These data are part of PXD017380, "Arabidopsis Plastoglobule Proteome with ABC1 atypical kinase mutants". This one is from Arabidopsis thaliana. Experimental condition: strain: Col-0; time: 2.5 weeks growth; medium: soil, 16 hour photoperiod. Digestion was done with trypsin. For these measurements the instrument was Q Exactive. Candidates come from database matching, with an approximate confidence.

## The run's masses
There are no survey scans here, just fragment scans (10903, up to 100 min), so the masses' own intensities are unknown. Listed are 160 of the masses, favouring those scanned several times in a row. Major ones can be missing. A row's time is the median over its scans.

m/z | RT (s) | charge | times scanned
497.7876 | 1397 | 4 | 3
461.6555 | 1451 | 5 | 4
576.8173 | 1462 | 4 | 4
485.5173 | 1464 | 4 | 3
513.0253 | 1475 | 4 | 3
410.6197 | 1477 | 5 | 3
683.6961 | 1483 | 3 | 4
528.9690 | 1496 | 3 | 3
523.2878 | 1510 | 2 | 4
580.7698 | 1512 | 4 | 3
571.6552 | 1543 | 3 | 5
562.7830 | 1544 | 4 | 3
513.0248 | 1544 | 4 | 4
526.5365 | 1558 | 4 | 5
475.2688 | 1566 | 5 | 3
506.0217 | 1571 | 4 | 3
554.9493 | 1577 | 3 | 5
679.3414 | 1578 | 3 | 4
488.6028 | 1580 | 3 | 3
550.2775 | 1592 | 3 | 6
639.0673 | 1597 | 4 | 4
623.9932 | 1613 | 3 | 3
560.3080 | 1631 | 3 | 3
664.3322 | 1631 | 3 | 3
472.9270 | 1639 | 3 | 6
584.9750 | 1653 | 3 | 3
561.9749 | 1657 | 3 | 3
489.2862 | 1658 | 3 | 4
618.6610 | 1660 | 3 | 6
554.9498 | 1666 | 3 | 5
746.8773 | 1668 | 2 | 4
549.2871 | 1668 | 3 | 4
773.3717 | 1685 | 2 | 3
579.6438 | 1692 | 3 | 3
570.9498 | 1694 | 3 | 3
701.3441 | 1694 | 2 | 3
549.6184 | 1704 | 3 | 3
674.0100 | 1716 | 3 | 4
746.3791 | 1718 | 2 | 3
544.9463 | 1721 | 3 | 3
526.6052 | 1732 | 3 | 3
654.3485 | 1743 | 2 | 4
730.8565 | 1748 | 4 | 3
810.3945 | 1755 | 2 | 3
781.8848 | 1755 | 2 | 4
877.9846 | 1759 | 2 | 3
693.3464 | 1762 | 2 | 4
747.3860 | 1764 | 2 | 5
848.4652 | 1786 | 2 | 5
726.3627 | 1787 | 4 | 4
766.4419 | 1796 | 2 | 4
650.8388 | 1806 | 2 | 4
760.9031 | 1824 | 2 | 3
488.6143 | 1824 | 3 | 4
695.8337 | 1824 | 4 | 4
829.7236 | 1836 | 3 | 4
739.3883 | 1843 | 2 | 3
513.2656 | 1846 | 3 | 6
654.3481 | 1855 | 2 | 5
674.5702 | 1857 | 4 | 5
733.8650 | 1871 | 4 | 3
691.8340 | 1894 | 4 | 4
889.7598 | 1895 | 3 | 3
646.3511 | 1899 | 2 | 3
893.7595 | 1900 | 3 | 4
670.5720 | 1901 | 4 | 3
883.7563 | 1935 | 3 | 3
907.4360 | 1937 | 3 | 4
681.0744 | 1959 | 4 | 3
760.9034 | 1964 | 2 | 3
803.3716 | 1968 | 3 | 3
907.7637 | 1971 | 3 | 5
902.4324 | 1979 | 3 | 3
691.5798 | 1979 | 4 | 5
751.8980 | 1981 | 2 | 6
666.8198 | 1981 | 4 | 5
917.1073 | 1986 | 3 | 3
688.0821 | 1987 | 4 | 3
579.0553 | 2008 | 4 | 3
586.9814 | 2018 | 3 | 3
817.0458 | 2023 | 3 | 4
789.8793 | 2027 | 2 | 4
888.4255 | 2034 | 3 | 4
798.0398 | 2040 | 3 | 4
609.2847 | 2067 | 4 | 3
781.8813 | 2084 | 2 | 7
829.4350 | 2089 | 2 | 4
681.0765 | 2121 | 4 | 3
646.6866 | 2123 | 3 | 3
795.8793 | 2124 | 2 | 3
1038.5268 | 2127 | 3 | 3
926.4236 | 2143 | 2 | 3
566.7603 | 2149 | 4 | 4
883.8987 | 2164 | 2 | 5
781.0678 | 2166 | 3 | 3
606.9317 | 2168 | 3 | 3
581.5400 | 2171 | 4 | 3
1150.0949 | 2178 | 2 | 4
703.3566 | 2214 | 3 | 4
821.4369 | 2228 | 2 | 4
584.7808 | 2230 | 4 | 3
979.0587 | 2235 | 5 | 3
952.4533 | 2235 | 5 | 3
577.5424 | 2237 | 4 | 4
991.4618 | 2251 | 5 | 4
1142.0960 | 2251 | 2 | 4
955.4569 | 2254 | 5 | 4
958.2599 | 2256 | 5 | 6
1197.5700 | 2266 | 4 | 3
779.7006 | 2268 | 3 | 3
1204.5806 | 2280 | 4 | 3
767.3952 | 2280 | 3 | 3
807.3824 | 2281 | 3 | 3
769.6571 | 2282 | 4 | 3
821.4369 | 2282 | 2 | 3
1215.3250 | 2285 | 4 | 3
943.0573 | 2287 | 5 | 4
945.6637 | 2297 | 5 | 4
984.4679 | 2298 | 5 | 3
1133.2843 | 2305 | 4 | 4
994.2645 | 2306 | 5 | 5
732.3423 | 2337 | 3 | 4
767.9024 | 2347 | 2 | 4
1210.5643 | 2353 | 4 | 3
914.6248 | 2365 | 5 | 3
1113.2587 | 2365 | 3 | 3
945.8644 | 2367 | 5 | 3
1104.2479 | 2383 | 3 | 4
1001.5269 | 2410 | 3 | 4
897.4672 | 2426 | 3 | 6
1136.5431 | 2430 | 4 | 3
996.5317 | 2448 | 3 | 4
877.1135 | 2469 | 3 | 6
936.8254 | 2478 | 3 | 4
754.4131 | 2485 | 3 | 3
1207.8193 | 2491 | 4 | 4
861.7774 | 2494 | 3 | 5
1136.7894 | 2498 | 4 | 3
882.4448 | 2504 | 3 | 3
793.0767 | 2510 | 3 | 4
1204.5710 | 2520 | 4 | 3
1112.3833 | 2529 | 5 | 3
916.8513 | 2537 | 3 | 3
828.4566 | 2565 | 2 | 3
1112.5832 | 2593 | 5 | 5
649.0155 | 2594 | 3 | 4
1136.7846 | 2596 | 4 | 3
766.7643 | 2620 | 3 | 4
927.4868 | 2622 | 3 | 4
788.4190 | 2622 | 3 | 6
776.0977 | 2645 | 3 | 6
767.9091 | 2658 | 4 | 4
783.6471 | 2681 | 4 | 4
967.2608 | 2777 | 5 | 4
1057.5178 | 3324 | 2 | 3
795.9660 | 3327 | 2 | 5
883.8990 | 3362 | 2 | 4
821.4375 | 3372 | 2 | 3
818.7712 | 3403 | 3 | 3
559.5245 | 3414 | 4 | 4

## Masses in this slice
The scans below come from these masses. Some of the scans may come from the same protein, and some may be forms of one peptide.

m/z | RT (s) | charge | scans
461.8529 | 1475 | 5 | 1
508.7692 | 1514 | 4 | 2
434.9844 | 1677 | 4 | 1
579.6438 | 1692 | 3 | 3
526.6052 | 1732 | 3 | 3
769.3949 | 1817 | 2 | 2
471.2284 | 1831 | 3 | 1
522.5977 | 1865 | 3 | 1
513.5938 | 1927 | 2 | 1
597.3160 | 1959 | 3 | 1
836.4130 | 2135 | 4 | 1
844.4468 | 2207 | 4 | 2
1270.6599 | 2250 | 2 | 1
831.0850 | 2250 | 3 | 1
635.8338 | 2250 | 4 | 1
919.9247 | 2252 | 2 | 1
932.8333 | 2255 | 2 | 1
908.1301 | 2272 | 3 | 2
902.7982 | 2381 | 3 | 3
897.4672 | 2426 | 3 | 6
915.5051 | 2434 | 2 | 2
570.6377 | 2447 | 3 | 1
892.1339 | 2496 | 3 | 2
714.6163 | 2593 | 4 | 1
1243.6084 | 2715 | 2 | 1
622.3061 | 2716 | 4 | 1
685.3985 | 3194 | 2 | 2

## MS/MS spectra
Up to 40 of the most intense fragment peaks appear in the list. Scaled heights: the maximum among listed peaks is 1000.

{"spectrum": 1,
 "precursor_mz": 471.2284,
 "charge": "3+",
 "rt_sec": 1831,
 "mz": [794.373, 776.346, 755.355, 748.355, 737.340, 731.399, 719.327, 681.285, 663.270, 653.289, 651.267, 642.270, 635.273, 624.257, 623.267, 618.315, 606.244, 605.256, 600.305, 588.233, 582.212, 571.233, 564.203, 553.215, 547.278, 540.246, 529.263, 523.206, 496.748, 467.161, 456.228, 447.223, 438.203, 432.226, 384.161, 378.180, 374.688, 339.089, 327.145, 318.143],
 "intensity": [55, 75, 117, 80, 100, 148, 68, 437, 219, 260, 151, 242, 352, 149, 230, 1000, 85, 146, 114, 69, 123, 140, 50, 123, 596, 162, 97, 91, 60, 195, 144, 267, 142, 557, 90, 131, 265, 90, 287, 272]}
Top hit: EGQSVGVIADGIDK, carrying an aluminium ion in place of three protons (+23.958 Da) at an undetermined site
Estimated probability: 40%
Lower-ranked matches: something else (confidence 60%)
Fragment ions: b3 = 339.089, y5-H2O = 529.263, y5 = 547.278, b6-H2O = 564.203, b6 = 582.212, y6-H2O = 600.305, y6 = 618.315, a7 = 653.289, b7-H2O = 663.270, b7 = 681.285, y7 = 731.399, b8 = 794.373

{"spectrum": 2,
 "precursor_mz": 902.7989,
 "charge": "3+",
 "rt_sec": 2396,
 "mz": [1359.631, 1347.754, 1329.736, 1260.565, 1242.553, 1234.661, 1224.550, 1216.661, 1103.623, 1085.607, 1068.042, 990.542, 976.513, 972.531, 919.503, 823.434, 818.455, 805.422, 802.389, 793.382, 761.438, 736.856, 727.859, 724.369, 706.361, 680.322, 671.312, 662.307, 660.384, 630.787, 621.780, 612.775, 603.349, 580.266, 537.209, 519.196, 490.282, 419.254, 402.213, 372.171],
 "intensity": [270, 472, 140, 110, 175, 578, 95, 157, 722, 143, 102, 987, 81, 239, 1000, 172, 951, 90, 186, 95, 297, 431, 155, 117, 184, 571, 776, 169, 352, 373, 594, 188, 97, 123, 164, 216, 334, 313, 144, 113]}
Top hit: EM(ox)LM(ox)PKDPNATVIMLATGTGIAPFR
Estimated probability: 99%
Fragment ions: y3-NH3 = 402.213, y4 = 490.282, b4-H2O = 519.196, b4 = 537.209, b10^2 = 580.266, b11-H2O^2 = 621.780, b11^2 = 630.787, y6 = 660.384, b12-H2O^2 = 671.312, b12^2 = 680.322, b13-H2O^2 = 727.859, b13^2 = 736.856, y7 = 761.438, b14-H2O^2 = 793.382, b14^2 = 802.389, y8 = 818.455, y9 = 919.503, y10-H2O = 972.531, y10 = 990.542, y21^2 = 1085.607, y11 = 1103.623, y12-H2O = 1216.661, y12 = 1234.661, b11-H2O = 1242.553, b11 = 1260.565, y13-H2O = 1329.736, y13 = 1347.754, b12 = 1359.631

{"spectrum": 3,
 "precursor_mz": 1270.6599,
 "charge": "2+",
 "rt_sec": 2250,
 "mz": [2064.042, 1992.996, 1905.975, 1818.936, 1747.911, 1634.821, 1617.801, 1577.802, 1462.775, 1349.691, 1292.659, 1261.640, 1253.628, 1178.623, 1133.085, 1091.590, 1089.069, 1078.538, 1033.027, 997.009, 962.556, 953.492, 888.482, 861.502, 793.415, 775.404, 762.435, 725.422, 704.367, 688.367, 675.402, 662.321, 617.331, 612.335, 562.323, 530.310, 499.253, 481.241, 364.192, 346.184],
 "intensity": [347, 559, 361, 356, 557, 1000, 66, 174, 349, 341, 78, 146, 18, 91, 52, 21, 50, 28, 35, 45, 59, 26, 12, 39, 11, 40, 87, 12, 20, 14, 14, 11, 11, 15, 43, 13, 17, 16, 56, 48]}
Top hit: LYSIASSALGDLGNSETVSLC(cam)VKR
Estimated probability: 99%
Fragment ions: b3 = 364.192, y4 = 562.323, b6-H2O = 617.331, y5 = 675.402, b7-H2O = 704.367, y6 = 762.435, b8-H2O = 775.404, b8 = 793.415, y7 = 861.502, b9-H2O = 888.482, y18^2 = 953.492, y8 = 962.556, y19^2 = 997.009, b11 = 1078.538, y21^2 = 1089.069, y9 = 1091.590, y10 = 1178.623, precursor-H2O^2 = 1261.640, y11 = 1292.659, y12 = 1349.691, y13 = 1462.775, y14 = 1577.802, y15-NH3 = 1617.801, y15 = 1634.821, y16 = 1747.911, y17 = 1818.936, y18 = 1905.975, y19 = 1992.996, y20 = 2064.042

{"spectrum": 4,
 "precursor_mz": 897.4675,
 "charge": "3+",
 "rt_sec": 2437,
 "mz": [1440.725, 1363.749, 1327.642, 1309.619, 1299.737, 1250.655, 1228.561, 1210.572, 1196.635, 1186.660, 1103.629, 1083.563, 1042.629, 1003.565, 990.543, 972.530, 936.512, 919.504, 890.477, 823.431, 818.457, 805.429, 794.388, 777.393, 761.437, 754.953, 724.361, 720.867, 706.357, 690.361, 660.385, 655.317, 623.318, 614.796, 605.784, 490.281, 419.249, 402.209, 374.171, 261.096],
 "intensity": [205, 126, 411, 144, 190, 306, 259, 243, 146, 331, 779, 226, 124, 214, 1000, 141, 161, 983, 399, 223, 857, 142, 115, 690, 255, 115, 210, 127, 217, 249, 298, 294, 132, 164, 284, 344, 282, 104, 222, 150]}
Relative to scan 2, the neutral mass is about 15.99 Da lighter. Shared peaks include that scan's y4, y6, y7, y8, y9, y10 and y11. Shifted by that mass, divided by the ion's charge: that scan's b14^2 to 794.388.
Top hit: EMLMPKDPNATVIM(ox)LATGTGIAPFR
Estimated probability: 90%
Fragment ions: b2 = 261.096, b3 = 374.171, y3-NH3 = 402.209, y3 = 419.249, y4 = 490.281, b11-H2O^2 = 605.784, b11^2 = 614.796, PKDPNA internal = 623.318, b12-H2O^2 = 655.317, y6 = 660.385, b13^2 = 720.867, y7 = 761.437, b14^2 = 794.388, y8 = 818.457, y9 = 919.504, y10-H2O = 972.530, y10 = 990.543, y11 = 1103.629, y12-CH4SO = 1186.660, b11-H2O = 1210.572, b11 = 1228.561, y12 = 1250.655, b12-H2O = 1309.619, b12 = 1327.642, y13 = 1363.749, b13 = 1440.725

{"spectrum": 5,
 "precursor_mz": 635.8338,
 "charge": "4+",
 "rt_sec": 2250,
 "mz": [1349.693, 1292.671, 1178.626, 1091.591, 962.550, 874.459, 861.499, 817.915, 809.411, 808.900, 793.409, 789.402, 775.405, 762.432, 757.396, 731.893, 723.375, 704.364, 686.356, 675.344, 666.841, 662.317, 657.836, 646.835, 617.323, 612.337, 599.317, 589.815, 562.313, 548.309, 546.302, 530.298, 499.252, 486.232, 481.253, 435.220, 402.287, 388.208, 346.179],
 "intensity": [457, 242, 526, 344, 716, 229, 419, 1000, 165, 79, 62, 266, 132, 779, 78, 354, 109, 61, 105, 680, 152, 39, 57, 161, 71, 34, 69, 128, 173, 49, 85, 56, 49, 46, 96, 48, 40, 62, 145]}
The same neutral mass as scan 3, at another charge and at about the same time. Shared peaks include scan 3's y4, y6, y7, y8, y9, y10, y11 and y12.
Top hit: LYSIASSALGDLGNSETVSLC(cam)VKR
Estimated probability: 99%
Fragment ions: b3-H2O = 346.179, y3 = 402.287, b5-H2O = 530.298, y9^2 = 546.302, b5 = 548.309, y4 = 562.313, y10^2 = 589.815, b6-H2O = 617.323, y11^2 = 646.835, y12-NH3^2 = 666.841, y12^2 = 675.344, b7-H2O = 704.364, y13-NH3^2 = 723.375, y13^2 = 731.893, y6 = 762.432, b8-H2O = 775.405, y14^2 = 789.402, b8 = 793.409, y15-H2O^2 = 808.900, y15-NH3^2 = 809.411, y15^2 = 817.915, y7 = 861.499, y16^2 = 874.459, y8 = 962.550, y9 = 1091.591, y10 = 1178.626, y11 = 1292.671, y12 = 1349.693

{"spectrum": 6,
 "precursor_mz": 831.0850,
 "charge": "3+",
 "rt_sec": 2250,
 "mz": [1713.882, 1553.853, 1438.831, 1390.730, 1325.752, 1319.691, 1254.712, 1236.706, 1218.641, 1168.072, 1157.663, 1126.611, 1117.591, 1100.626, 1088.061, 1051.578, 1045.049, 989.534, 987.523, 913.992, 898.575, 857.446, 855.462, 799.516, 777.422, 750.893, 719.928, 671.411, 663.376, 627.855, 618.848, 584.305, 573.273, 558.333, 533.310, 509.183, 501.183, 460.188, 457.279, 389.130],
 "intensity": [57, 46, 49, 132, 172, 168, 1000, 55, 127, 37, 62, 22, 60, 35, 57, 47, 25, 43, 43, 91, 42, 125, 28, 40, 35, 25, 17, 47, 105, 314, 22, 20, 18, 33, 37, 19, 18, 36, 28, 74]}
Top hit: GVC(cam)SNFLC(cam)DLAPGSDVKLTGPVGK
Estimated probability: 99%
Fragment ions: y5 = 457.279, C(cam)DLA internal = 460.188, b5-NH3 = 501.183, C(cam)SNF internal = 509.183, y6 = 558.333, PGSDVK internal = 584.305, y13-H2O^2 = 618.848, y13^2 = 627.855, y14^2 = 663.376, y7 = 671.411, y15^2 = 719.928, y16^2 = 777.422, y8 = 799.516, y17^2 = 857.446, y9 = 898.575, y18^2 = 913.992, y19^2 = 987.523, y21^2 = 1088.061, y11 = 1100.626, y12 = 1157.663, y22^2 = 1168.072, y13-H2O = 1236.706, y13 = 1254.712, y14 = 1325.752, y15 = 1438.831, y16 = 1553.853, y17 = 1713.882
Probable co-eluting peptide: AAQATTQDDLLTWVK (2+, m/z 830.93): y4 = 533.310, y8 = 989.534, y9 = 1117.591, y10 = 1218.641, y11 = 1319.691, y12 = 1390.730

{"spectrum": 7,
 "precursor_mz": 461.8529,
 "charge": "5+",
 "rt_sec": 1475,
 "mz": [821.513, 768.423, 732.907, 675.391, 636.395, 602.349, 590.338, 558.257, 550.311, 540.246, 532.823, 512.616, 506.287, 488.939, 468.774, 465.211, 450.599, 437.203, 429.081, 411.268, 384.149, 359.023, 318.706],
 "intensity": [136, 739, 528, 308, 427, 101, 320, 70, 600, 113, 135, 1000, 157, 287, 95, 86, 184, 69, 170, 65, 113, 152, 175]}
Top hit: EGQSVGVIADGIDKN(deam)GKPHKVR
Estimated probability: 98%
Fragment ions: y5^2 = 318.706, b4-H2O = 384.149, y7^2 = 411.268, y12^3 = 450.599, y8^2 = 468.774, y13^3 = 488.939, y14^3 = 512.616, y9^2 = 532.823, b6-H2O = 540.246, y15^3 = 550.311, b6 = 558.257, y10^2 = 590.338, y17^3 = 602.349, y5 = 636.395, y12^2 = 675.391, y13^2 = 732.907, y14^2 = 768.423, y7 = 821.513

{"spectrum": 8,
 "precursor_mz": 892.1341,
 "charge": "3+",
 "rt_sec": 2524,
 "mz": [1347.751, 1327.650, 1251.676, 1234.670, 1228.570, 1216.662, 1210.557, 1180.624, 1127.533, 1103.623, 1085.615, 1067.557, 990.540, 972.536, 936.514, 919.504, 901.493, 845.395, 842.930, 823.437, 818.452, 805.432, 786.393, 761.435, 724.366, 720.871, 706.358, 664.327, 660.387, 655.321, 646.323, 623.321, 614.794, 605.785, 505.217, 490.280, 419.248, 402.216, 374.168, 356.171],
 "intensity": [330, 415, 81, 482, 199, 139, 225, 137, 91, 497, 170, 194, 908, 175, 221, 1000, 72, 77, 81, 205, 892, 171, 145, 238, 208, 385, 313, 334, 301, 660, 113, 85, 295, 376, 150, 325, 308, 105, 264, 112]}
Relative to scan 4, this peptide measures about 16.00 Da lighter. Shared peaks include scan 4's y3, y4, y6, y7, y8, y9, y10 and y11. Moved by the same mass, divided by the ion's charge: scan 4's b14^2 to 786.393, y12 to 1234.670, y13 to 1347.751.
Top hit: EMLMPKDPNATVIMLATGTGIAPFR
Estimated probability: 99%
Fragment ions: b3-H2O = 356.171, y3-NH3 = 402.216, y3 = 419.248, y4 = 490.280, b4 = 505.217, b11-H2O^2 = 605.785, b11^2 = 614.794, PKDPNA internal = 623.321, b12-H2O^2 = 655.321, y6 = 660.387, b12^2 = 664.327, b13^2 = 720.871, y7 = 761.435, b14^2 = 786.393, y8 = 818.452, b15^2 = 842.930, b7 = 845.395, y9-H2O = 901.493, y9 = 919.504, y10-H2O = 972.536, y10 = 990.540, y11-H2O = 1085.615, y11 = 1103.623, b10 = 1127.533, b11-H2O = 1210.557, y12-H2O = 1216.662, b11 = 1228.570, y12 = 1234.670, b12 = 1327.650, y13 = 1347.751

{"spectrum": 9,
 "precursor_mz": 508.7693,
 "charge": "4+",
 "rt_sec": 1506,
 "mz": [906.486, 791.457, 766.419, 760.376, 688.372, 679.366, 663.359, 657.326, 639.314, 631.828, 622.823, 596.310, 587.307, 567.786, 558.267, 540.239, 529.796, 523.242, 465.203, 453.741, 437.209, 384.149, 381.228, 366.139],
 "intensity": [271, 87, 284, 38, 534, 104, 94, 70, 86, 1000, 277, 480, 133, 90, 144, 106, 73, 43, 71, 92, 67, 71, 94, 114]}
Top hit: EGQSVGVIADGIDKN(-nh3)GKPHK
Estimated probability: 35%
Lower-ranked matches: something else (confidence 65%)
Fragment ions: y3 = 381.228, b4-H2O = 384.149, y8^2 = 453.741, y10-H2O^2 = 529.796, b6-H2O = 540.239, y11-H2O^2 = 587.307, y11^2 = 596.310, y12-H2O^2 = 622.823, y12^2 = 631.828, b7-H2O = 639.314, b7 = 657.326, y6 = 663.359, y13-H2O^2 = 679.366, y13^2 = 688.372, y15^2 = 766.419, y7 = 791.457, y8 = 906.486

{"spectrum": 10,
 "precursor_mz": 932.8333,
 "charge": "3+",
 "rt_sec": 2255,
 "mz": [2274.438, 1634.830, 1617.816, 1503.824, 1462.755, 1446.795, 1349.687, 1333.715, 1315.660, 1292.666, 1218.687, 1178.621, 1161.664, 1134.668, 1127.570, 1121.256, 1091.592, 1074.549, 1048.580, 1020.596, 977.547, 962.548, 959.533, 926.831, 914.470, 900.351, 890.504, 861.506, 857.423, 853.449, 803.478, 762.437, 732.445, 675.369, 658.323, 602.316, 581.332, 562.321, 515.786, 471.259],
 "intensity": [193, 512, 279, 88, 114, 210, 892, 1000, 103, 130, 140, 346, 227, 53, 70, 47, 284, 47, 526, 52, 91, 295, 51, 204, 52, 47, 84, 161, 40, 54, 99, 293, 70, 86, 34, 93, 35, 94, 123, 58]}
Top hit: VRLYSIASSALGDLGNSETVSLC(cam)VKR isolated at M+1
Estimated probability: 99%
Fragment ions: b10-H2O^2 = 515.786, y4 = 562.321, b11^2 = 581.332, b6 = 732.445, y6 = 762.437, b7 = 803.478, y7 = 861.506, b8 = 890.504, precursor-NH3^3 = 926.831, b9-H2O = 959.533, y8 = 962.548, b9 = 977.547, b10 = 1048.580, y9-NH3 = 1074.549, y9 = 1091.592, b11 = 1161.664, y10 = 1178.621, b12 = 1218.687, y11 = 1292.666, b13 = 1333.715, y12 = 1349.687, b14 = 1446.795, y13 = 1462.755, b15 = 1503.824, y15-NH3 = 1617.816, y15 = 1634.830

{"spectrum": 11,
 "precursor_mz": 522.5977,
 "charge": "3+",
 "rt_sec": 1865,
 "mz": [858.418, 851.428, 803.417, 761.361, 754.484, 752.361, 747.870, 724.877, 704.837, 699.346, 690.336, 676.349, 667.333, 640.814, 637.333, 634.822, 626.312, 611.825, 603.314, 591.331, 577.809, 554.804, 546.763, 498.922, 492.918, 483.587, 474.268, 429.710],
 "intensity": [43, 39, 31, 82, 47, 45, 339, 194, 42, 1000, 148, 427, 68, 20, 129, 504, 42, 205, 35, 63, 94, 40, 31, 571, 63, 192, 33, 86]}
Top hit: APENFRVDYAIS(fo)R
Estimated probability: 85%
Lower-ranked matches: something else (confidence 15%)
Fragment ions: y4 = 474.268, b9^2 = 546.763, y9^2 = 577.809, y10-NH3^2 = 626.312, y10^2 = 634.822, y5 = 637.333, y11-H2O^2 = 690.336, y11^2 = 699.346, y12^2 = 747.870, y6 = 752.361, y7 = 851.428

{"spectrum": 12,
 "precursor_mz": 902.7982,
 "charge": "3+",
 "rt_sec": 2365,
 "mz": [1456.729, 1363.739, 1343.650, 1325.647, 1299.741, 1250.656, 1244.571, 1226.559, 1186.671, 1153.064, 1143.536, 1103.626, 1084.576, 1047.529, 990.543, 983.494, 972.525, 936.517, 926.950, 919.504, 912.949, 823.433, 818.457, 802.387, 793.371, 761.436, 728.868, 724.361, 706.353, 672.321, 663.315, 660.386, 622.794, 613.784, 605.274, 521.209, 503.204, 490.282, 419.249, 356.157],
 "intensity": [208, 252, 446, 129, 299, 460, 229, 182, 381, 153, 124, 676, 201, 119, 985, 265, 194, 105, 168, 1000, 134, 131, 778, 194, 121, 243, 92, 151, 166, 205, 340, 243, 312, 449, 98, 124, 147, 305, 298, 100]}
The same precursor as scan 2. A modification may sit on another residue here, which would move the fragments between the two sites. Recurring here: scan 2's b14^2, y4, y6, y7, y8, y9, y10 and y11.
Top hit: EMLM(ox)PKDPNATVIM(ox)LATGTGIAPFR
Estimated probability: 90%
Lower-ranked matches: EM(ox)LMPKDPNATVIM(ox)LATGTGIAPFR (confidence 5%)
Fragment ions (top candidate): y3 = 419.249, y4 = 490.282, b4-H2O = 503.204, b4 = 521.209, b11-H2O^2 = 613.784, b11^2 = 622.794, y6 = 660.386, b12-H2O^2 = 663.315, b12^2 = 672.321, b13^2 = 728.868, y7 = 761.436, b14-H2O^2 = 793.371, b14^2 = 802.387, y8 = 818.457, y9 = 919.504, y10-H2O = 972.525, y10 = 990.543, y21-H2O^2 = 1084.576, y11 = 1103.626, b10 = 1143.536, y12-CH4SO = 1186.671, b11-H2O = 1226.559, b11 = 1244.571, y12 = 1250.656, y13-CH4SO = 1299.741, b12-H2O = 1325.647, b12 = 1343.650, y13 = 1363.739, b13 = 1456.729

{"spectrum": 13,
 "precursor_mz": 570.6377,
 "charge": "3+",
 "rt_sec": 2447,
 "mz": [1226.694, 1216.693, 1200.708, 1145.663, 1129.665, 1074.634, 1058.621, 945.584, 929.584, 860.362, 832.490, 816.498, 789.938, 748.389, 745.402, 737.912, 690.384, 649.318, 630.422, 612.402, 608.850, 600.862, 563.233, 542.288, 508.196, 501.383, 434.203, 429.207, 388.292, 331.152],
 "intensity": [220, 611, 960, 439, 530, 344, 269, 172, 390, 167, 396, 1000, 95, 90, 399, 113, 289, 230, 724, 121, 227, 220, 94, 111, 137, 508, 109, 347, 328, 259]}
Top hit: M(ox)AQYAAELWELLKK
Estimated probability: 95%
Fragment ions: y3 = 388.292, AQYA internal = 434.203, y4 = 501.383, b5-H2O = 563.233, y10^2 = 600.862, y5-H2O = 612.402, y5 = 630.422, y12-NH3^2 = 737.912, y6 = 816.498, y7 = 929.584, y8 = 1058.621, y9 = 1129.665, y10 = 1200.708

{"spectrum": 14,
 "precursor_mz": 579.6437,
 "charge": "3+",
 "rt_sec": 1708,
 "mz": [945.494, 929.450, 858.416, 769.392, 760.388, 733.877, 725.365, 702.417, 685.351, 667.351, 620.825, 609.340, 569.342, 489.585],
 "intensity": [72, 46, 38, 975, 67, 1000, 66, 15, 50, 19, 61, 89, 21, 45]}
Top hit: AKAPENFRVDYAISR
Estimated probability: 90%
Fragment ions: y12^3 = 489.585, y5 = 609.340, y10^2 = 620.825, y11^2 = 685.351, y12-NH3^2 = 725.365, y12^2 = 733.877, y13-H2O^2 = 760.388, y13^2 = 769.392

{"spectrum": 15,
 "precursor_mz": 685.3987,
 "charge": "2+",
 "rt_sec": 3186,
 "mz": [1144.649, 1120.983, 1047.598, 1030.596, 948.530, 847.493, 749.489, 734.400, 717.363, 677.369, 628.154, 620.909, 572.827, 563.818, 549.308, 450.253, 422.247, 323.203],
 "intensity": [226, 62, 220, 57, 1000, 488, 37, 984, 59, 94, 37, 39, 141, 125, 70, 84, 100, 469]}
Top hit: KPPVALNSTFAPK
Estimated probability: 90%
Fragment ions: b3 = 323.203, b11^2 = 563.818, y11^2 = 572.827, y9 = 948.530, y10 = 1047.598, y11 = 1144.649

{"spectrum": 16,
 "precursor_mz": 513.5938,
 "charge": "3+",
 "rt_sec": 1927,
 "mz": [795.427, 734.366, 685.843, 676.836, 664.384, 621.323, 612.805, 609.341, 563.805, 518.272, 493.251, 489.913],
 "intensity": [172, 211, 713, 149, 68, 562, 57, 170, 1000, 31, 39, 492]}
Against scan 11, the neutral mass is about 27.01 Da lighter. Shifted by that mass, divided by the ion's charge: scan 11's y10^2 to 621.323, y11^2 to 685.843, y12^2 to 734.366.
Top hit: APEN(deam)FRVDYAISR
Estimated probability: 90%
Fragment ions: y12^3 = 489.913, N(deam)FRV internal = 518.272, y9^2 = 563.805, y5 = 609.341, y10-NH3^2 = 612.805, y10^2 = 621.323, y11-H2O^2 = 676.836, y11^2 = 685.843, y12^2 = 734.366

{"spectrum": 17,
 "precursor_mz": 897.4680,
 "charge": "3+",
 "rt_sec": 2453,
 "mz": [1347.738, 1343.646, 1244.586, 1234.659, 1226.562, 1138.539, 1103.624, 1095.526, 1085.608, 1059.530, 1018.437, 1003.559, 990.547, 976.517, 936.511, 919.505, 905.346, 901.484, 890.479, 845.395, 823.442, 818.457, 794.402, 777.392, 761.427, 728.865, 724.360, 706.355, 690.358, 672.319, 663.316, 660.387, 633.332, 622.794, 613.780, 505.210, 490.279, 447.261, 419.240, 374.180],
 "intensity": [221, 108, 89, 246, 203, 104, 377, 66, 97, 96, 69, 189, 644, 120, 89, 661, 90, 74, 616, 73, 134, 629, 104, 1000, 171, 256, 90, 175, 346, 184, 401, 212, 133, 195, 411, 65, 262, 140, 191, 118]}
The same precursor as scan 4 and at about the same time. A modification may sit on another residue here, which would move the fragments between the two sites. The peaks in common include scan 4's y3, y4, y6, y7, y8, y9, y10 and y11.
Top hit: EMLM(ox)PKDPNATVIMLATGTGIAPFR
Estimated probability: 90%
Lower-ranked matches: EM(ox)LMPKDPNATVIMLATGTGIAPFR (confidence 5%)
Fragment ions (top candidate): b3 = 374.180, y3 = 419.240, y4 = 490.279, b11-H2O^2 = 613.780, b11^2 = 622.794, y6 = 660.387, b12-H2O^2 = 663.316, b12^2 = 672.319, b13^2 = 728.865, y7 = 761.427, b14^2 = 794.402, y8 = 818.457, y9-H2O = 901.484, y9 = 919.505, y10 = 990.547, y21^2 = 1085.608, y11 = 1103.624, b11-H2O = 1226.562, y12 = 1234.659, b11 = 1244.586, b12 = 1343.646, y13 = 1347.738

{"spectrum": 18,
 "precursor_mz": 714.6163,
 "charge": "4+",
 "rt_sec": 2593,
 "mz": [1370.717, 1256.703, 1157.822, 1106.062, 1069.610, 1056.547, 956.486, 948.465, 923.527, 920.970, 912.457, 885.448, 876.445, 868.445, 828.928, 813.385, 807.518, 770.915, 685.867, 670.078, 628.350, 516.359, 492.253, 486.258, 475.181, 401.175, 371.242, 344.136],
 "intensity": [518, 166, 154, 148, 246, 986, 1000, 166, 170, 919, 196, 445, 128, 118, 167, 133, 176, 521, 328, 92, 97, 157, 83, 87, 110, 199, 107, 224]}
Top hit: GIDDIMVSLAANDGIDWFDYKKQLK
Estimated probability: 90%
Fragment ions: y4 = 516.359, y9^2 = 628.350, y10^2 = 685.867, y12^2 = 770.915, y6 = 807.518, b8-H2O = 813.385, y14-H2O^2 = 876.445, y14^2 = 885.448, y15-NH3^2 = 912.457, y15^2 = 920.970, y16^2 = 956.486, y18^2 = 1056.547, y8 = 1069.610, y10 = 1370.717

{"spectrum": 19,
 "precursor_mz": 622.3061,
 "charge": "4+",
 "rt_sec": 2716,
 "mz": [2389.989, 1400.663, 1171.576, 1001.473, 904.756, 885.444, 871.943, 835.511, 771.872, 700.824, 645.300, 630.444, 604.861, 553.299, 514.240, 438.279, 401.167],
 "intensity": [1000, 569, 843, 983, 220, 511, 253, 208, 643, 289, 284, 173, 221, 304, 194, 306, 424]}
Relative to scan 18, this peptide measures about 369.24 Da lighter. Moved by the same mass, divided by the ion's charge: that scan's y6 to 438.279 (y3 here), y10 to 1001.473 (y7 here), y14^2 to 700.824 (y11^2 here), y16^2 to 771.872 (y13^2 here).
Top hit: GIDDIMVSLAANDGIDWFDYKK
Estimated probability: 90%
Fragment ions: b4 = 401.167, y3 = 438.279, y4 = 553.299, b6 = 645.300, y11^2 = 700.824, y13^2 = 771.872, y7 = 1001.473, y9 = 1171.576, y11 = 1400.663

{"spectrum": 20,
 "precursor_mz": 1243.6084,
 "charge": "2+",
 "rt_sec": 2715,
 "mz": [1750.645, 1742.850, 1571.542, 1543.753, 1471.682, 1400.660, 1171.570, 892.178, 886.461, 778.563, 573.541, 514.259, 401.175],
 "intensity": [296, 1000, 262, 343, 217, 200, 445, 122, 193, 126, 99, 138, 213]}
The same neutral mass as scan 19, at another charge and at about the same time. The peaks in common include scan 19's b4, y9 and y11.
Top hit: GIDDIMVSLAANDGIDWFDYKK
Estimated probability: 90%
Fragment ions: b4 = 401.175, b5 = 514.259, y6 = 886.461, y9 = 1171.570, y11 = 1400.660, y12 = 1471.682, y15 = 1742.850

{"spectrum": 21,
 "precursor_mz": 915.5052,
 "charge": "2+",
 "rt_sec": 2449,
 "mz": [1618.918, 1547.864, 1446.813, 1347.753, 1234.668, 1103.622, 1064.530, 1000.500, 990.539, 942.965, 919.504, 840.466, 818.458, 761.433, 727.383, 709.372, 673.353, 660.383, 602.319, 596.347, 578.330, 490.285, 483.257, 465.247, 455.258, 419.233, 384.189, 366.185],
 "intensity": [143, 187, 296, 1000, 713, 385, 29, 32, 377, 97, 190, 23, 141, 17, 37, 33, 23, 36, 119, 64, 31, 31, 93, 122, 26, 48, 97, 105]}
Relative to scan 8, this peptide measures about 844.38 Da lighter. Shared peaks include scan 8's y6, y7, y8, y9, y10, y11, y12 and y13. Shifted by that mass: that scan's b11 to 384.189 (b4 here), b12 to 483.257 (b5 here).
Top hit: PNATVIMLATGTGIAPFR
Estimated probability: 99%
Fragment ions: b4 = 384.189, b5-H2O = 465.247, b5 = 483.257, y4 = 490.285, b6-H2O = 578.330, b6 = 596.347, y6 = 660.383, b7-H2O = 709.372, b7 = 727.383, y7 = 761.433, y8 = 818.458, b8 = 840.466, y9 = 919.504, y10 = 990.539, y11 = 1103.622, y12 = 1234.668, y13 = 1347.753, y14 = 1446.813, y15 = 1547.864, y16 = 1618.918

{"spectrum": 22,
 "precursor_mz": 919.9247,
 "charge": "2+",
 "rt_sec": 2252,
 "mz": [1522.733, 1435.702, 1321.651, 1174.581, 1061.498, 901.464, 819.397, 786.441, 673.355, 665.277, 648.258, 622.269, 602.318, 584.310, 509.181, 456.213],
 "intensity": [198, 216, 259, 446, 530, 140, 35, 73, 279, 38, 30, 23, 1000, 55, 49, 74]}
Against scan 6, the neutral mass is about 652.40 Da lighter. Moved by the same mass: that scan's y13 to 602.318 (y6 here), y14 to 673.355 (y7 here), y15 to 786.441 (y8 here), y16 to 901.464 (y9 here), y17 to 1061.498 (y10 here).
Top hit: GVC(cam)SNFLC(cam)DLAPGSDVK
Estimated probability: 99%
Fragment ions: PGSDV internal = 456.213, C(cam)SNF internal = 509.181, y6-H2O = 584.310, y6 = 602.318, b6 = 665.277, y7 = 673.355, y8 = 786.441, y9 = 901.464, y10 = 1061.498, y11 = 1174.581, y12 = 1321.651, y13 = 1435.702, y14 = 1522.733

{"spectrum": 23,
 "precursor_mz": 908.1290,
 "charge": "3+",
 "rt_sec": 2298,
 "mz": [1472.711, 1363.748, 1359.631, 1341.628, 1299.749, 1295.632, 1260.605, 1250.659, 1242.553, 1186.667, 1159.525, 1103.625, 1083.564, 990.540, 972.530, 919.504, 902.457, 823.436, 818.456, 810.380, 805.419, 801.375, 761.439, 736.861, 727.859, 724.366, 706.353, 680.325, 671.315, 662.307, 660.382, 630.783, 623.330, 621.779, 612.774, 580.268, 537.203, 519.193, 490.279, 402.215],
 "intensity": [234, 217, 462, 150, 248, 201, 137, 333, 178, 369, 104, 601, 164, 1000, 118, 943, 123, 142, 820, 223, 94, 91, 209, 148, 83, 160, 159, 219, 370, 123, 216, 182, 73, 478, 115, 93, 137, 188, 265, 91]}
Relative to scan 2, the neutral mass is about 15.99 Da heavier. Shared peaks include that scan's b13^2, y4, y6, y7, y8, y9, y10 and y11. Moved by the same mass, divided by the ion's charge: that scan's b14^2 to 810.380, y12 to 1250.659, y13 to 1363.748.
Top hit: EMLM(diox)PKDPNATVIM(ox)LATGTGIAPFR
Estimated probability: 85%
Lower-ranked matches: EM(diox)LMPKDPNATVIM(ox)LATGTGIAPFR (confidence 5%)
Fragment ions (top candidate): y3-NH3 = 402.215, y4 = 490.279, b4-H2O = 519.193, b4 = 537.203, b10^2 = 580.268, b11-H2O^2 = 621.779, b11^2 = 630.783, y6 = 660.382, b12-H2O^2 = 671.315, b12^2 = 680.325, b13-H2O^2 = 727.859, b13^2 = 736.861, y7 = 761.439, b14-H2O^2 = 801.375, b14^2 = 810.380, y8 = 818.456, precursor-NH3^3 = 902.457, y9 = 919.504, y10-H2O = 972.530, y10 = 990.540, y11 = 1103.625, b10 = 1159.525, y12-CH4SO = 1186.667, b11-H2O = 1242.553, y12 = 1250.659, y13-CH4SO = 1299.749, b12-H2O = 1341.628, b12 = 1359.631, y13 = 1363.748, b13 = 1472.711

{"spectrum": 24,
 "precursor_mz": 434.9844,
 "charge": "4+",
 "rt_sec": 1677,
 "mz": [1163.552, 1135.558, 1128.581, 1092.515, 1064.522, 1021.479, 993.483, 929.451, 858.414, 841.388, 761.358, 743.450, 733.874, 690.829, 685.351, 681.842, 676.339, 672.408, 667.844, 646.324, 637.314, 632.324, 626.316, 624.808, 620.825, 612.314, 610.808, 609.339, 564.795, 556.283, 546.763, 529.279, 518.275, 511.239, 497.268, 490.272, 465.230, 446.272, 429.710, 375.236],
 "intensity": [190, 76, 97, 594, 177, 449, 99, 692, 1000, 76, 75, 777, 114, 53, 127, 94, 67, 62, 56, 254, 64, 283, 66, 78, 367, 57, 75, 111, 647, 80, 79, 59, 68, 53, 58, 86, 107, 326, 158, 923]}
The same neutral mass as scan 14, in a different charge state. Recurring here: scan 14's y5, y10^2, y11^2 and y12^2.
Top hit: AKAPENFRVDYAISR
Estimated probability: 99%
Fragment ions: y3 = 375.236, y4 = 446.272, y8^2 = 490.272, b5 = 497.268, FRVD internal = 518.275, b10-NH3^2 = 556.283, b10^2 = 564.795, y5 = 609.339, y10-NH3^2 = 612.314, y10^2 = 620.825, b11-H2O^2 = 637.314, b11^2 = 646.324, y11-H2O^2 = 676.339, b12^2 = 681.842, y11^2 = 685.351, y12^2 = 733.874, b10 = 1128.581

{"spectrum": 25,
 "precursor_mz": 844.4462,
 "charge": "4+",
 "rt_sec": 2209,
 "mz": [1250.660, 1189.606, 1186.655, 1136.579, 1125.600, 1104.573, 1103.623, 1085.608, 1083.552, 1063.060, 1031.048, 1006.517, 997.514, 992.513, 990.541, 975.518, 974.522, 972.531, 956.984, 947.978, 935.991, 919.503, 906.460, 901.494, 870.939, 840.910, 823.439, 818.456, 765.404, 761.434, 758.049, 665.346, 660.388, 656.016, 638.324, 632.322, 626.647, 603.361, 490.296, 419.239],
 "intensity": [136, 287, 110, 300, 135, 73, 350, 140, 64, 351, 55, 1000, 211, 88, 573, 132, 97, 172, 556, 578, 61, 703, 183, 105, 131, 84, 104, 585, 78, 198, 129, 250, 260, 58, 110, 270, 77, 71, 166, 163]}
Top hit: LTGPVGKEM(diox)LMPKDPNATVIM(ox)LATGTGIAPFR
Estimated probability: 25%
Lower-ranked matches: LTGPVGKEMLM(diox)PKDPNATVIM(ox)LATGTGIAPFR (confidence 15%); something else (confidence 60%)
Fragment ions (top candidate): y3 = 419.239, y5 = 603.361, b18^3 = 638.324, y6 = 660.388, b21^3 = 758.049, y7 = 761.434, y8 = 818.456, b16^2 = 870.939, y9-H2O = 901.494, b17^2 = 906.460, y9 = 919.503, b18-H2O^2 = 947.978, b18^2 = 956.984, y10-H2O = 972.531, y10 = 990.541, b19-H2O^2 = 997.514, b19^2 = 1006.517, b20^2 = 1063.060, y11-H2O = 1085.608, y11 = 1103.623, precursor^3 = 1125.600, b21^2 = 1136.579, b11 = 1189.606, y12 = 1250.660

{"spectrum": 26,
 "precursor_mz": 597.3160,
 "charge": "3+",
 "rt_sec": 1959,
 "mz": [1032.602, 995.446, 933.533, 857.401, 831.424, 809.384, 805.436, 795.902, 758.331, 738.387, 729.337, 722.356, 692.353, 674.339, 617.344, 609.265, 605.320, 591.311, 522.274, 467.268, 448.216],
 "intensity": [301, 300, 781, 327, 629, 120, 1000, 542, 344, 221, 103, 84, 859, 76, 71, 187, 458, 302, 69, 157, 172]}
Top hit: KADAGDEAVKLSPWFR
Estimated probability: 99%
Fragment ions: y7^2 = 467.268, precursor-H2O^3 = 591.311, y4 = 605.320, y5-H2O = 674.339, y5 = 692.353, y13^2 = 738.387, b8 = 758.331, y14^2 = 795.902, y6 = 805.436, y15^2 = 831.424, b9 = 857.401, y7 = 933.533, y8 = 1032.602

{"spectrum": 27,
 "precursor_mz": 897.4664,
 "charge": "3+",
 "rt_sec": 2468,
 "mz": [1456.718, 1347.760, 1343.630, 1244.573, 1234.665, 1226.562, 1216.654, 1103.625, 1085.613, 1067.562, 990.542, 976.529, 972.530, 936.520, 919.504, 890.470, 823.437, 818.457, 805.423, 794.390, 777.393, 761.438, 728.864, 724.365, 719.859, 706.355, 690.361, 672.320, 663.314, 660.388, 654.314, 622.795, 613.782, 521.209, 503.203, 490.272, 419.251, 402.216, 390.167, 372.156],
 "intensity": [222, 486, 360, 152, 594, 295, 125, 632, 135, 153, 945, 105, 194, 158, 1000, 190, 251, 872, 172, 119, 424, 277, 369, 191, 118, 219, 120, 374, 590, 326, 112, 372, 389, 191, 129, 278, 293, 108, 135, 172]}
The same precursor as scan 4. A modification may sit on another residue here, which would move the fragments between the two sites. Recurring here: scan 4's b14^2, y4, y6, y7, y8, y9, y10 and y11.
Top hit: EM(ox)LMPKDPNATVIMLATGTGIAPFR
Estimated probability: 75%
Lower-ranked matches: EMLM(ox)PKDPNATVIMLATGTGIAPFR (confidence 20%)
Fragment ions (top candidate): b3-H2O = 372.156, b3 = 390.167, y3-NH3 = 402.216, y4 = 490.272, b4-H2O = 503.203, b4 = 521.209, b11-H2O^2 = 613.782, b11^2 = 622.795, y6 = 660.388, b12-H2O^2 = 663.314, b12^2 = 672.320, b13-H2O^2 = 719.859, b13^2 = 728.864, y7 = 761.438, b14^2 = 794.390, y8 = 818.457, y9 = 919.504, y10-H2O = 972.530, y10 = 990.542, y11-H2O = 1085.613, y11 = 1103.625, y12-H2O = 1216.654, b11-H2O = 1226.562, y12 = 1234.665, b11 = 1244.573, b12 = 1343.630, y13 = 1347.760, b13 = 1456.718

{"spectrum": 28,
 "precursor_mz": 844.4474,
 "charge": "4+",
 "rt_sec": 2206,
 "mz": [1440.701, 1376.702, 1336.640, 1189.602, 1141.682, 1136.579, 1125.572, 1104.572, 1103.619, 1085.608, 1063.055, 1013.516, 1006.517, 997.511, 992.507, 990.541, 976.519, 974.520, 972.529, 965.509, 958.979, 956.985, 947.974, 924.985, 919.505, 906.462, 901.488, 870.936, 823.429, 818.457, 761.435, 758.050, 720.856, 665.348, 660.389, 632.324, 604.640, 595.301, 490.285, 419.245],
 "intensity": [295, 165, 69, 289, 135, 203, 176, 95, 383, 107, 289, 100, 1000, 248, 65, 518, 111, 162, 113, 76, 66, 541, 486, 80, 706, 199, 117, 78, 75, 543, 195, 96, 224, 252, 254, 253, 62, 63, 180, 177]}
Top hit: LTGPVGKEM(diox)LMPKDPNATVIM(ox)LATGTGIAPFR
Estimated probability: 20%
Lower-ranked matches: LTGPVGKEMLM(diox)PKDPNATVIM(ox)LATGTGIAPFR (confidence 15%); something else (confidence 65%)
Fragment ions (top candidate): y3 = 419.245, y4 = 490.285, b11^2 = 595.301, b17^3 = 604.640, y6 = 660.389, b21^3 = 758.050, y7 = 761.435, y8 = 818.457, b16^2 = 870.936, y9-H2O = 901.488, b17^2 = 906.462, y9 = 919.505, b18-H2O^2 = 947.974, b18^2 = 956.985, y10-H2O = 972.529, y10 = 990.541, b19-H2O^2 = 997.511, b19^2 = 1006.517, b20^2 = 1063.055, y11-H2O = 1085.608, y11 = 1103.619, b21^2 = 1136.579, b11 = 1189.602

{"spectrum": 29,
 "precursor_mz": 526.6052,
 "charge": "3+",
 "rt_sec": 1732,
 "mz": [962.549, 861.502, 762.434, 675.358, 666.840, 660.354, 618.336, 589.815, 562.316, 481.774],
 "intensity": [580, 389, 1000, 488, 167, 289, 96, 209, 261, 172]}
Relative to scan 3, the neutral mass is about 962.51 Da lighter. The peaks in common include that scan's y4, y6, y7 and y8.
Top hit: DLGNSETVSLC(cam)VKR
Estimated probability: 90%
Fragment ions: y8^2 = 481.774, y4 = 562.316, y10^2 = 589.815, y12-NH3^2 = 666.840, y12^2 = 675.358, y6 = 762.434, y7 = 861.502, y8 = 962.549

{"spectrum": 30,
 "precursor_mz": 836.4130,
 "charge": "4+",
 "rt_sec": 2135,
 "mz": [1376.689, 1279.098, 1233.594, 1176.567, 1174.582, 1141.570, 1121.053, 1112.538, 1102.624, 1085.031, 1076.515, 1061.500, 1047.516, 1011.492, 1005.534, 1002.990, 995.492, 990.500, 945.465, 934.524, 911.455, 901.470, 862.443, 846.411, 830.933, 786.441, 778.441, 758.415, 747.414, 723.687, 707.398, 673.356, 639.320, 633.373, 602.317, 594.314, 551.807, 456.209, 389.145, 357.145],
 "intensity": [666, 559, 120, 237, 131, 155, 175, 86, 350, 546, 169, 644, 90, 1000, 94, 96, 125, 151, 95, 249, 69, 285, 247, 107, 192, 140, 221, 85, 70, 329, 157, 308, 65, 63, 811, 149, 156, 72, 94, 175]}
Compared with scan 22, this peptide measures about 1503.79 Da heavier. Shared peaks include that scan's y6, y7, y8, y9, y10 and y11.
Top hit: RLVYTNDQGETVKGVC(cam)SNFLC(cam)DLAPGSDVK
Estimated probability: 99%
Fragment ions: PGSDV internal = 456.209, y6 = 602.317, b5 = 633.373, b11^2 = 639.320, y7 = 673.356, b19^3 = 723.687, b6 = 747.414, y8 = 786.441, b15^2 = 830.933, b7 = 862.443, y9 = 901.470, b17-H2O^2 = 945.465, b8 = 990.500, b18-NH3^2 = 1002.990, b18^2 = 1011.492, b9 = 1047.516, y10 = 1061.500, b19-NH3^2 = 1076.515, b19^2 = 1085.031, b20^2 = 1141.570, y11 = 1174.582, b10 = 1176.567, b22^2 = 1279.098, b12 = 1376.689

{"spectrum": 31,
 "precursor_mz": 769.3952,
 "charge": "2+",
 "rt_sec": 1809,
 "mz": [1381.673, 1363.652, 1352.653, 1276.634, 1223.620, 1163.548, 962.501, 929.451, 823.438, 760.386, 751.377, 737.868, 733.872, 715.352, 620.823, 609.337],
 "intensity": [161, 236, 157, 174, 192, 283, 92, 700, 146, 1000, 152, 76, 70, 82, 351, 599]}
Relative to scan 16, the neutral mass is about 0.98 Da lighter. Shared peaks include scan 16's y5. Shifted by that mass, divided by the ion's charge: that scan's y10^2 to 620.823, y12^2 to 733.872.
Top hit: APENFRVDYAISR
Estimated probability: 99%
Fragment ions: y5 = 609.337, y10^2 = 620.823, b6 = 715.352, y12^2 = 733.872, precursor-H2O^2 = 760.386, y7 = 823.438, b8 = 929.451, y8-NH3 = 962.501, b10 = 1163.548, y10-NH3 = 1223.620, b11 = 1276.634, y11-NH3 = 1352.653, b12 = 1363.652

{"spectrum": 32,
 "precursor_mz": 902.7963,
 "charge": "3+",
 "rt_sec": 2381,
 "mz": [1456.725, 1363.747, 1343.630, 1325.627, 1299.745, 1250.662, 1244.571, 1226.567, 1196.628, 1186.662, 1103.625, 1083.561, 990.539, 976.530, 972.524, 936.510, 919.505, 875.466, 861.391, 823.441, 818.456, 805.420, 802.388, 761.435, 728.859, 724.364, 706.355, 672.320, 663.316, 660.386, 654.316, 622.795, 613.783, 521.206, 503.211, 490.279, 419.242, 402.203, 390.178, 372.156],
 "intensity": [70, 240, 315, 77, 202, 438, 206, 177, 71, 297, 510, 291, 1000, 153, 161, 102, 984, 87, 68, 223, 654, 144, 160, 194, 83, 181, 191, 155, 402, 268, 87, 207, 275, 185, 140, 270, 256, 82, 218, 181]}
The same precursor as scan 12 and at about the same time. A modification may sit on another residue here, which would move the fragments between the two sites. The peaks in common include scan 12's y6, y7, y8, y9, y10, y11, y12 and y13.
Top hit: EM(ox)LMPKDPNATVIM(ox)LATGTGIAPFR
Estimated probability: 75%
Lower-ranked matches: EMLM(ox)PKDPNATVIM(ox)LATGTGIAPFR (confidence 20%)
Fragment ions (top candidate): b3-H2O = 372.156, y3 = 419.242, y4 = 490.279, b11-H2O^2 = 613.783, b11^2 = 622.795, y6 = 660.386, b12-H2O^2 = 663.316, b12^2 = 672.320, b13^2 = 728.859, y7 = 761.435, b14^2 = 802.388, y8 = 818.456, b7 = 861.391, y9 = 919.505, y10-H2O = 972.524, y10 = 990.539, y11 = 1103.625, y12-CH4SO = 1186.662, b11-H2O = 1226.567, b11 = 1244.571, y12 = 1250.662, y13-CH4SO = 1299.745, b12-H2O = 1325.627, b12 = 1343.630, y13 = 1363.747, b13 = 1456.725

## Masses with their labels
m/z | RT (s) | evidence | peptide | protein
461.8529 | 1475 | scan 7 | EGQSVGVIADGIDKN(deam)GKPHKVR | LFNR2
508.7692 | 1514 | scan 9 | EGQSVGVIADGIDKN(-nh3)GKPHK (only a guess) | LFNR2, if the peptide is right
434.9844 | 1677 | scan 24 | AKAPENFRVDYAISR | LFNR2
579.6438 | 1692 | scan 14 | AKAPENFRVDYAISR | LFNR2
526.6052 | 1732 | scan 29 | DLGNSETVSLC(cam)VKR | LFNR2
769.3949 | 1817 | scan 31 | APENFRVDYAISR | LFNR2
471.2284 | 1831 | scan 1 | EGQSVGVIADGIDK and an aluminium ion in place of three protons (+23.958 Da), position not fixed by the fragments (only a guess) | LFNR2, if the peptide is right
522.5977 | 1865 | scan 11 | APENFRVDYAIS(fo)R | LFNR2
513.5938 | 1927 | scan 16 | APEN(deam)FRVDYAISR | LFNR2
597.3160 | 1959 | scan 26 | KADAGDEAVKLSPWFR | IPP1
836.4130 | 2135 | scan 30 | RLVYTNDQGETVKGVC(cam)SNFLC(cam)DLAPGSDVK | LFNR2
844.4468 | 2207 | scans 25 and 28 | LTGPVGKEM(diox)LMPKDPNATVIM(ox)LATGTGIAPFR (only a guess) | LFNR2, if the peptide is right
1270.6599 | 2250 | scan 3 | LYSIASSALGDLGNSETVSLC(cam)VKR | LFNR2
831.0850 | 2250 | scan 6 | GVC(cam)SNFLC(cam)DLAPGSDVKLTGPVGK | LFNR2
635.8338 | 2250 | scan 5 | LYSIASSALGDLGNSETVSLC(cam)VKR | LFNR2
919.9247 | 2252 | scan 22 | GVC(cam)SNFLC(cam)DLAPGSDVK | LFNR2
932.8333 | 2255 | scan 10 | VRLYSIASSALGDLGNSETVSLC(cam)VKR isolated at M+1 | LFNR2
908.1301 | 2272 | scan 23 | EMLM(diox)PKDPNATVIM(ox)LATGTGIAPFR (site uncertain) | LFNR2
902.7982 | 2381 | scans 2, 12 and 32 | EM(ox)LM(ox)PKDPNATVIMLATGTGIAPFR | LFNR2
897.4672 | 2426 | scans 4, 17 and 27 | EMLM(ox)PKDPNATVIMLATGTGIAPFR (site uncertain) | LFNR2
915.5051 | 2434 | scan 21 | PNATVIMLATGTGIAPFR | LFNR2
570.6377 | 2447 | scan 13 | M(ox)AQYAAELWELLKK | LFNR2
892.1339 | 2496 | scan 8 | EMLMPKDPNATVIMLATGTGIAPFR | LFNR2
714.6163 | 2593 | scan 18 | GIDDIMVSLAANDGIDWFDYKKQLK | LFNR2
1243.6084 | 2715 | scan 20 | GIDDIMVSLAANDGIDWFDYKK | LFNR2
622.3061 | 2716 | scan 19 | GIDDIMVSLAANDGIDWFDYKK | LFNR2
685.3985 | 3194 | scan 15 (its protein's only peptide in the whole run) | KPPVALNSTFAPK | hypothetical protein (A0A7G2E5S0) (rests on one peptide)

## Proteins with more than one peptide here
- Scans 2, 3, 4, 5, 6, 7, 8, 10, 11, 12, 13, 14, 16, 17, 18, 19, 20, 21, 22, 23, 24, 27, 29, 30, 31 and 32: 14 peptides of Ferredoxin--NADP reductase, leaf isozyme 2, chloroplastic (LFNR2, Q8W493). These scans cover residues 127-233, 276-290, 306-319 and 335-359 of its 369 residues. Scans 1, 9, 25 and 28 may belong here too.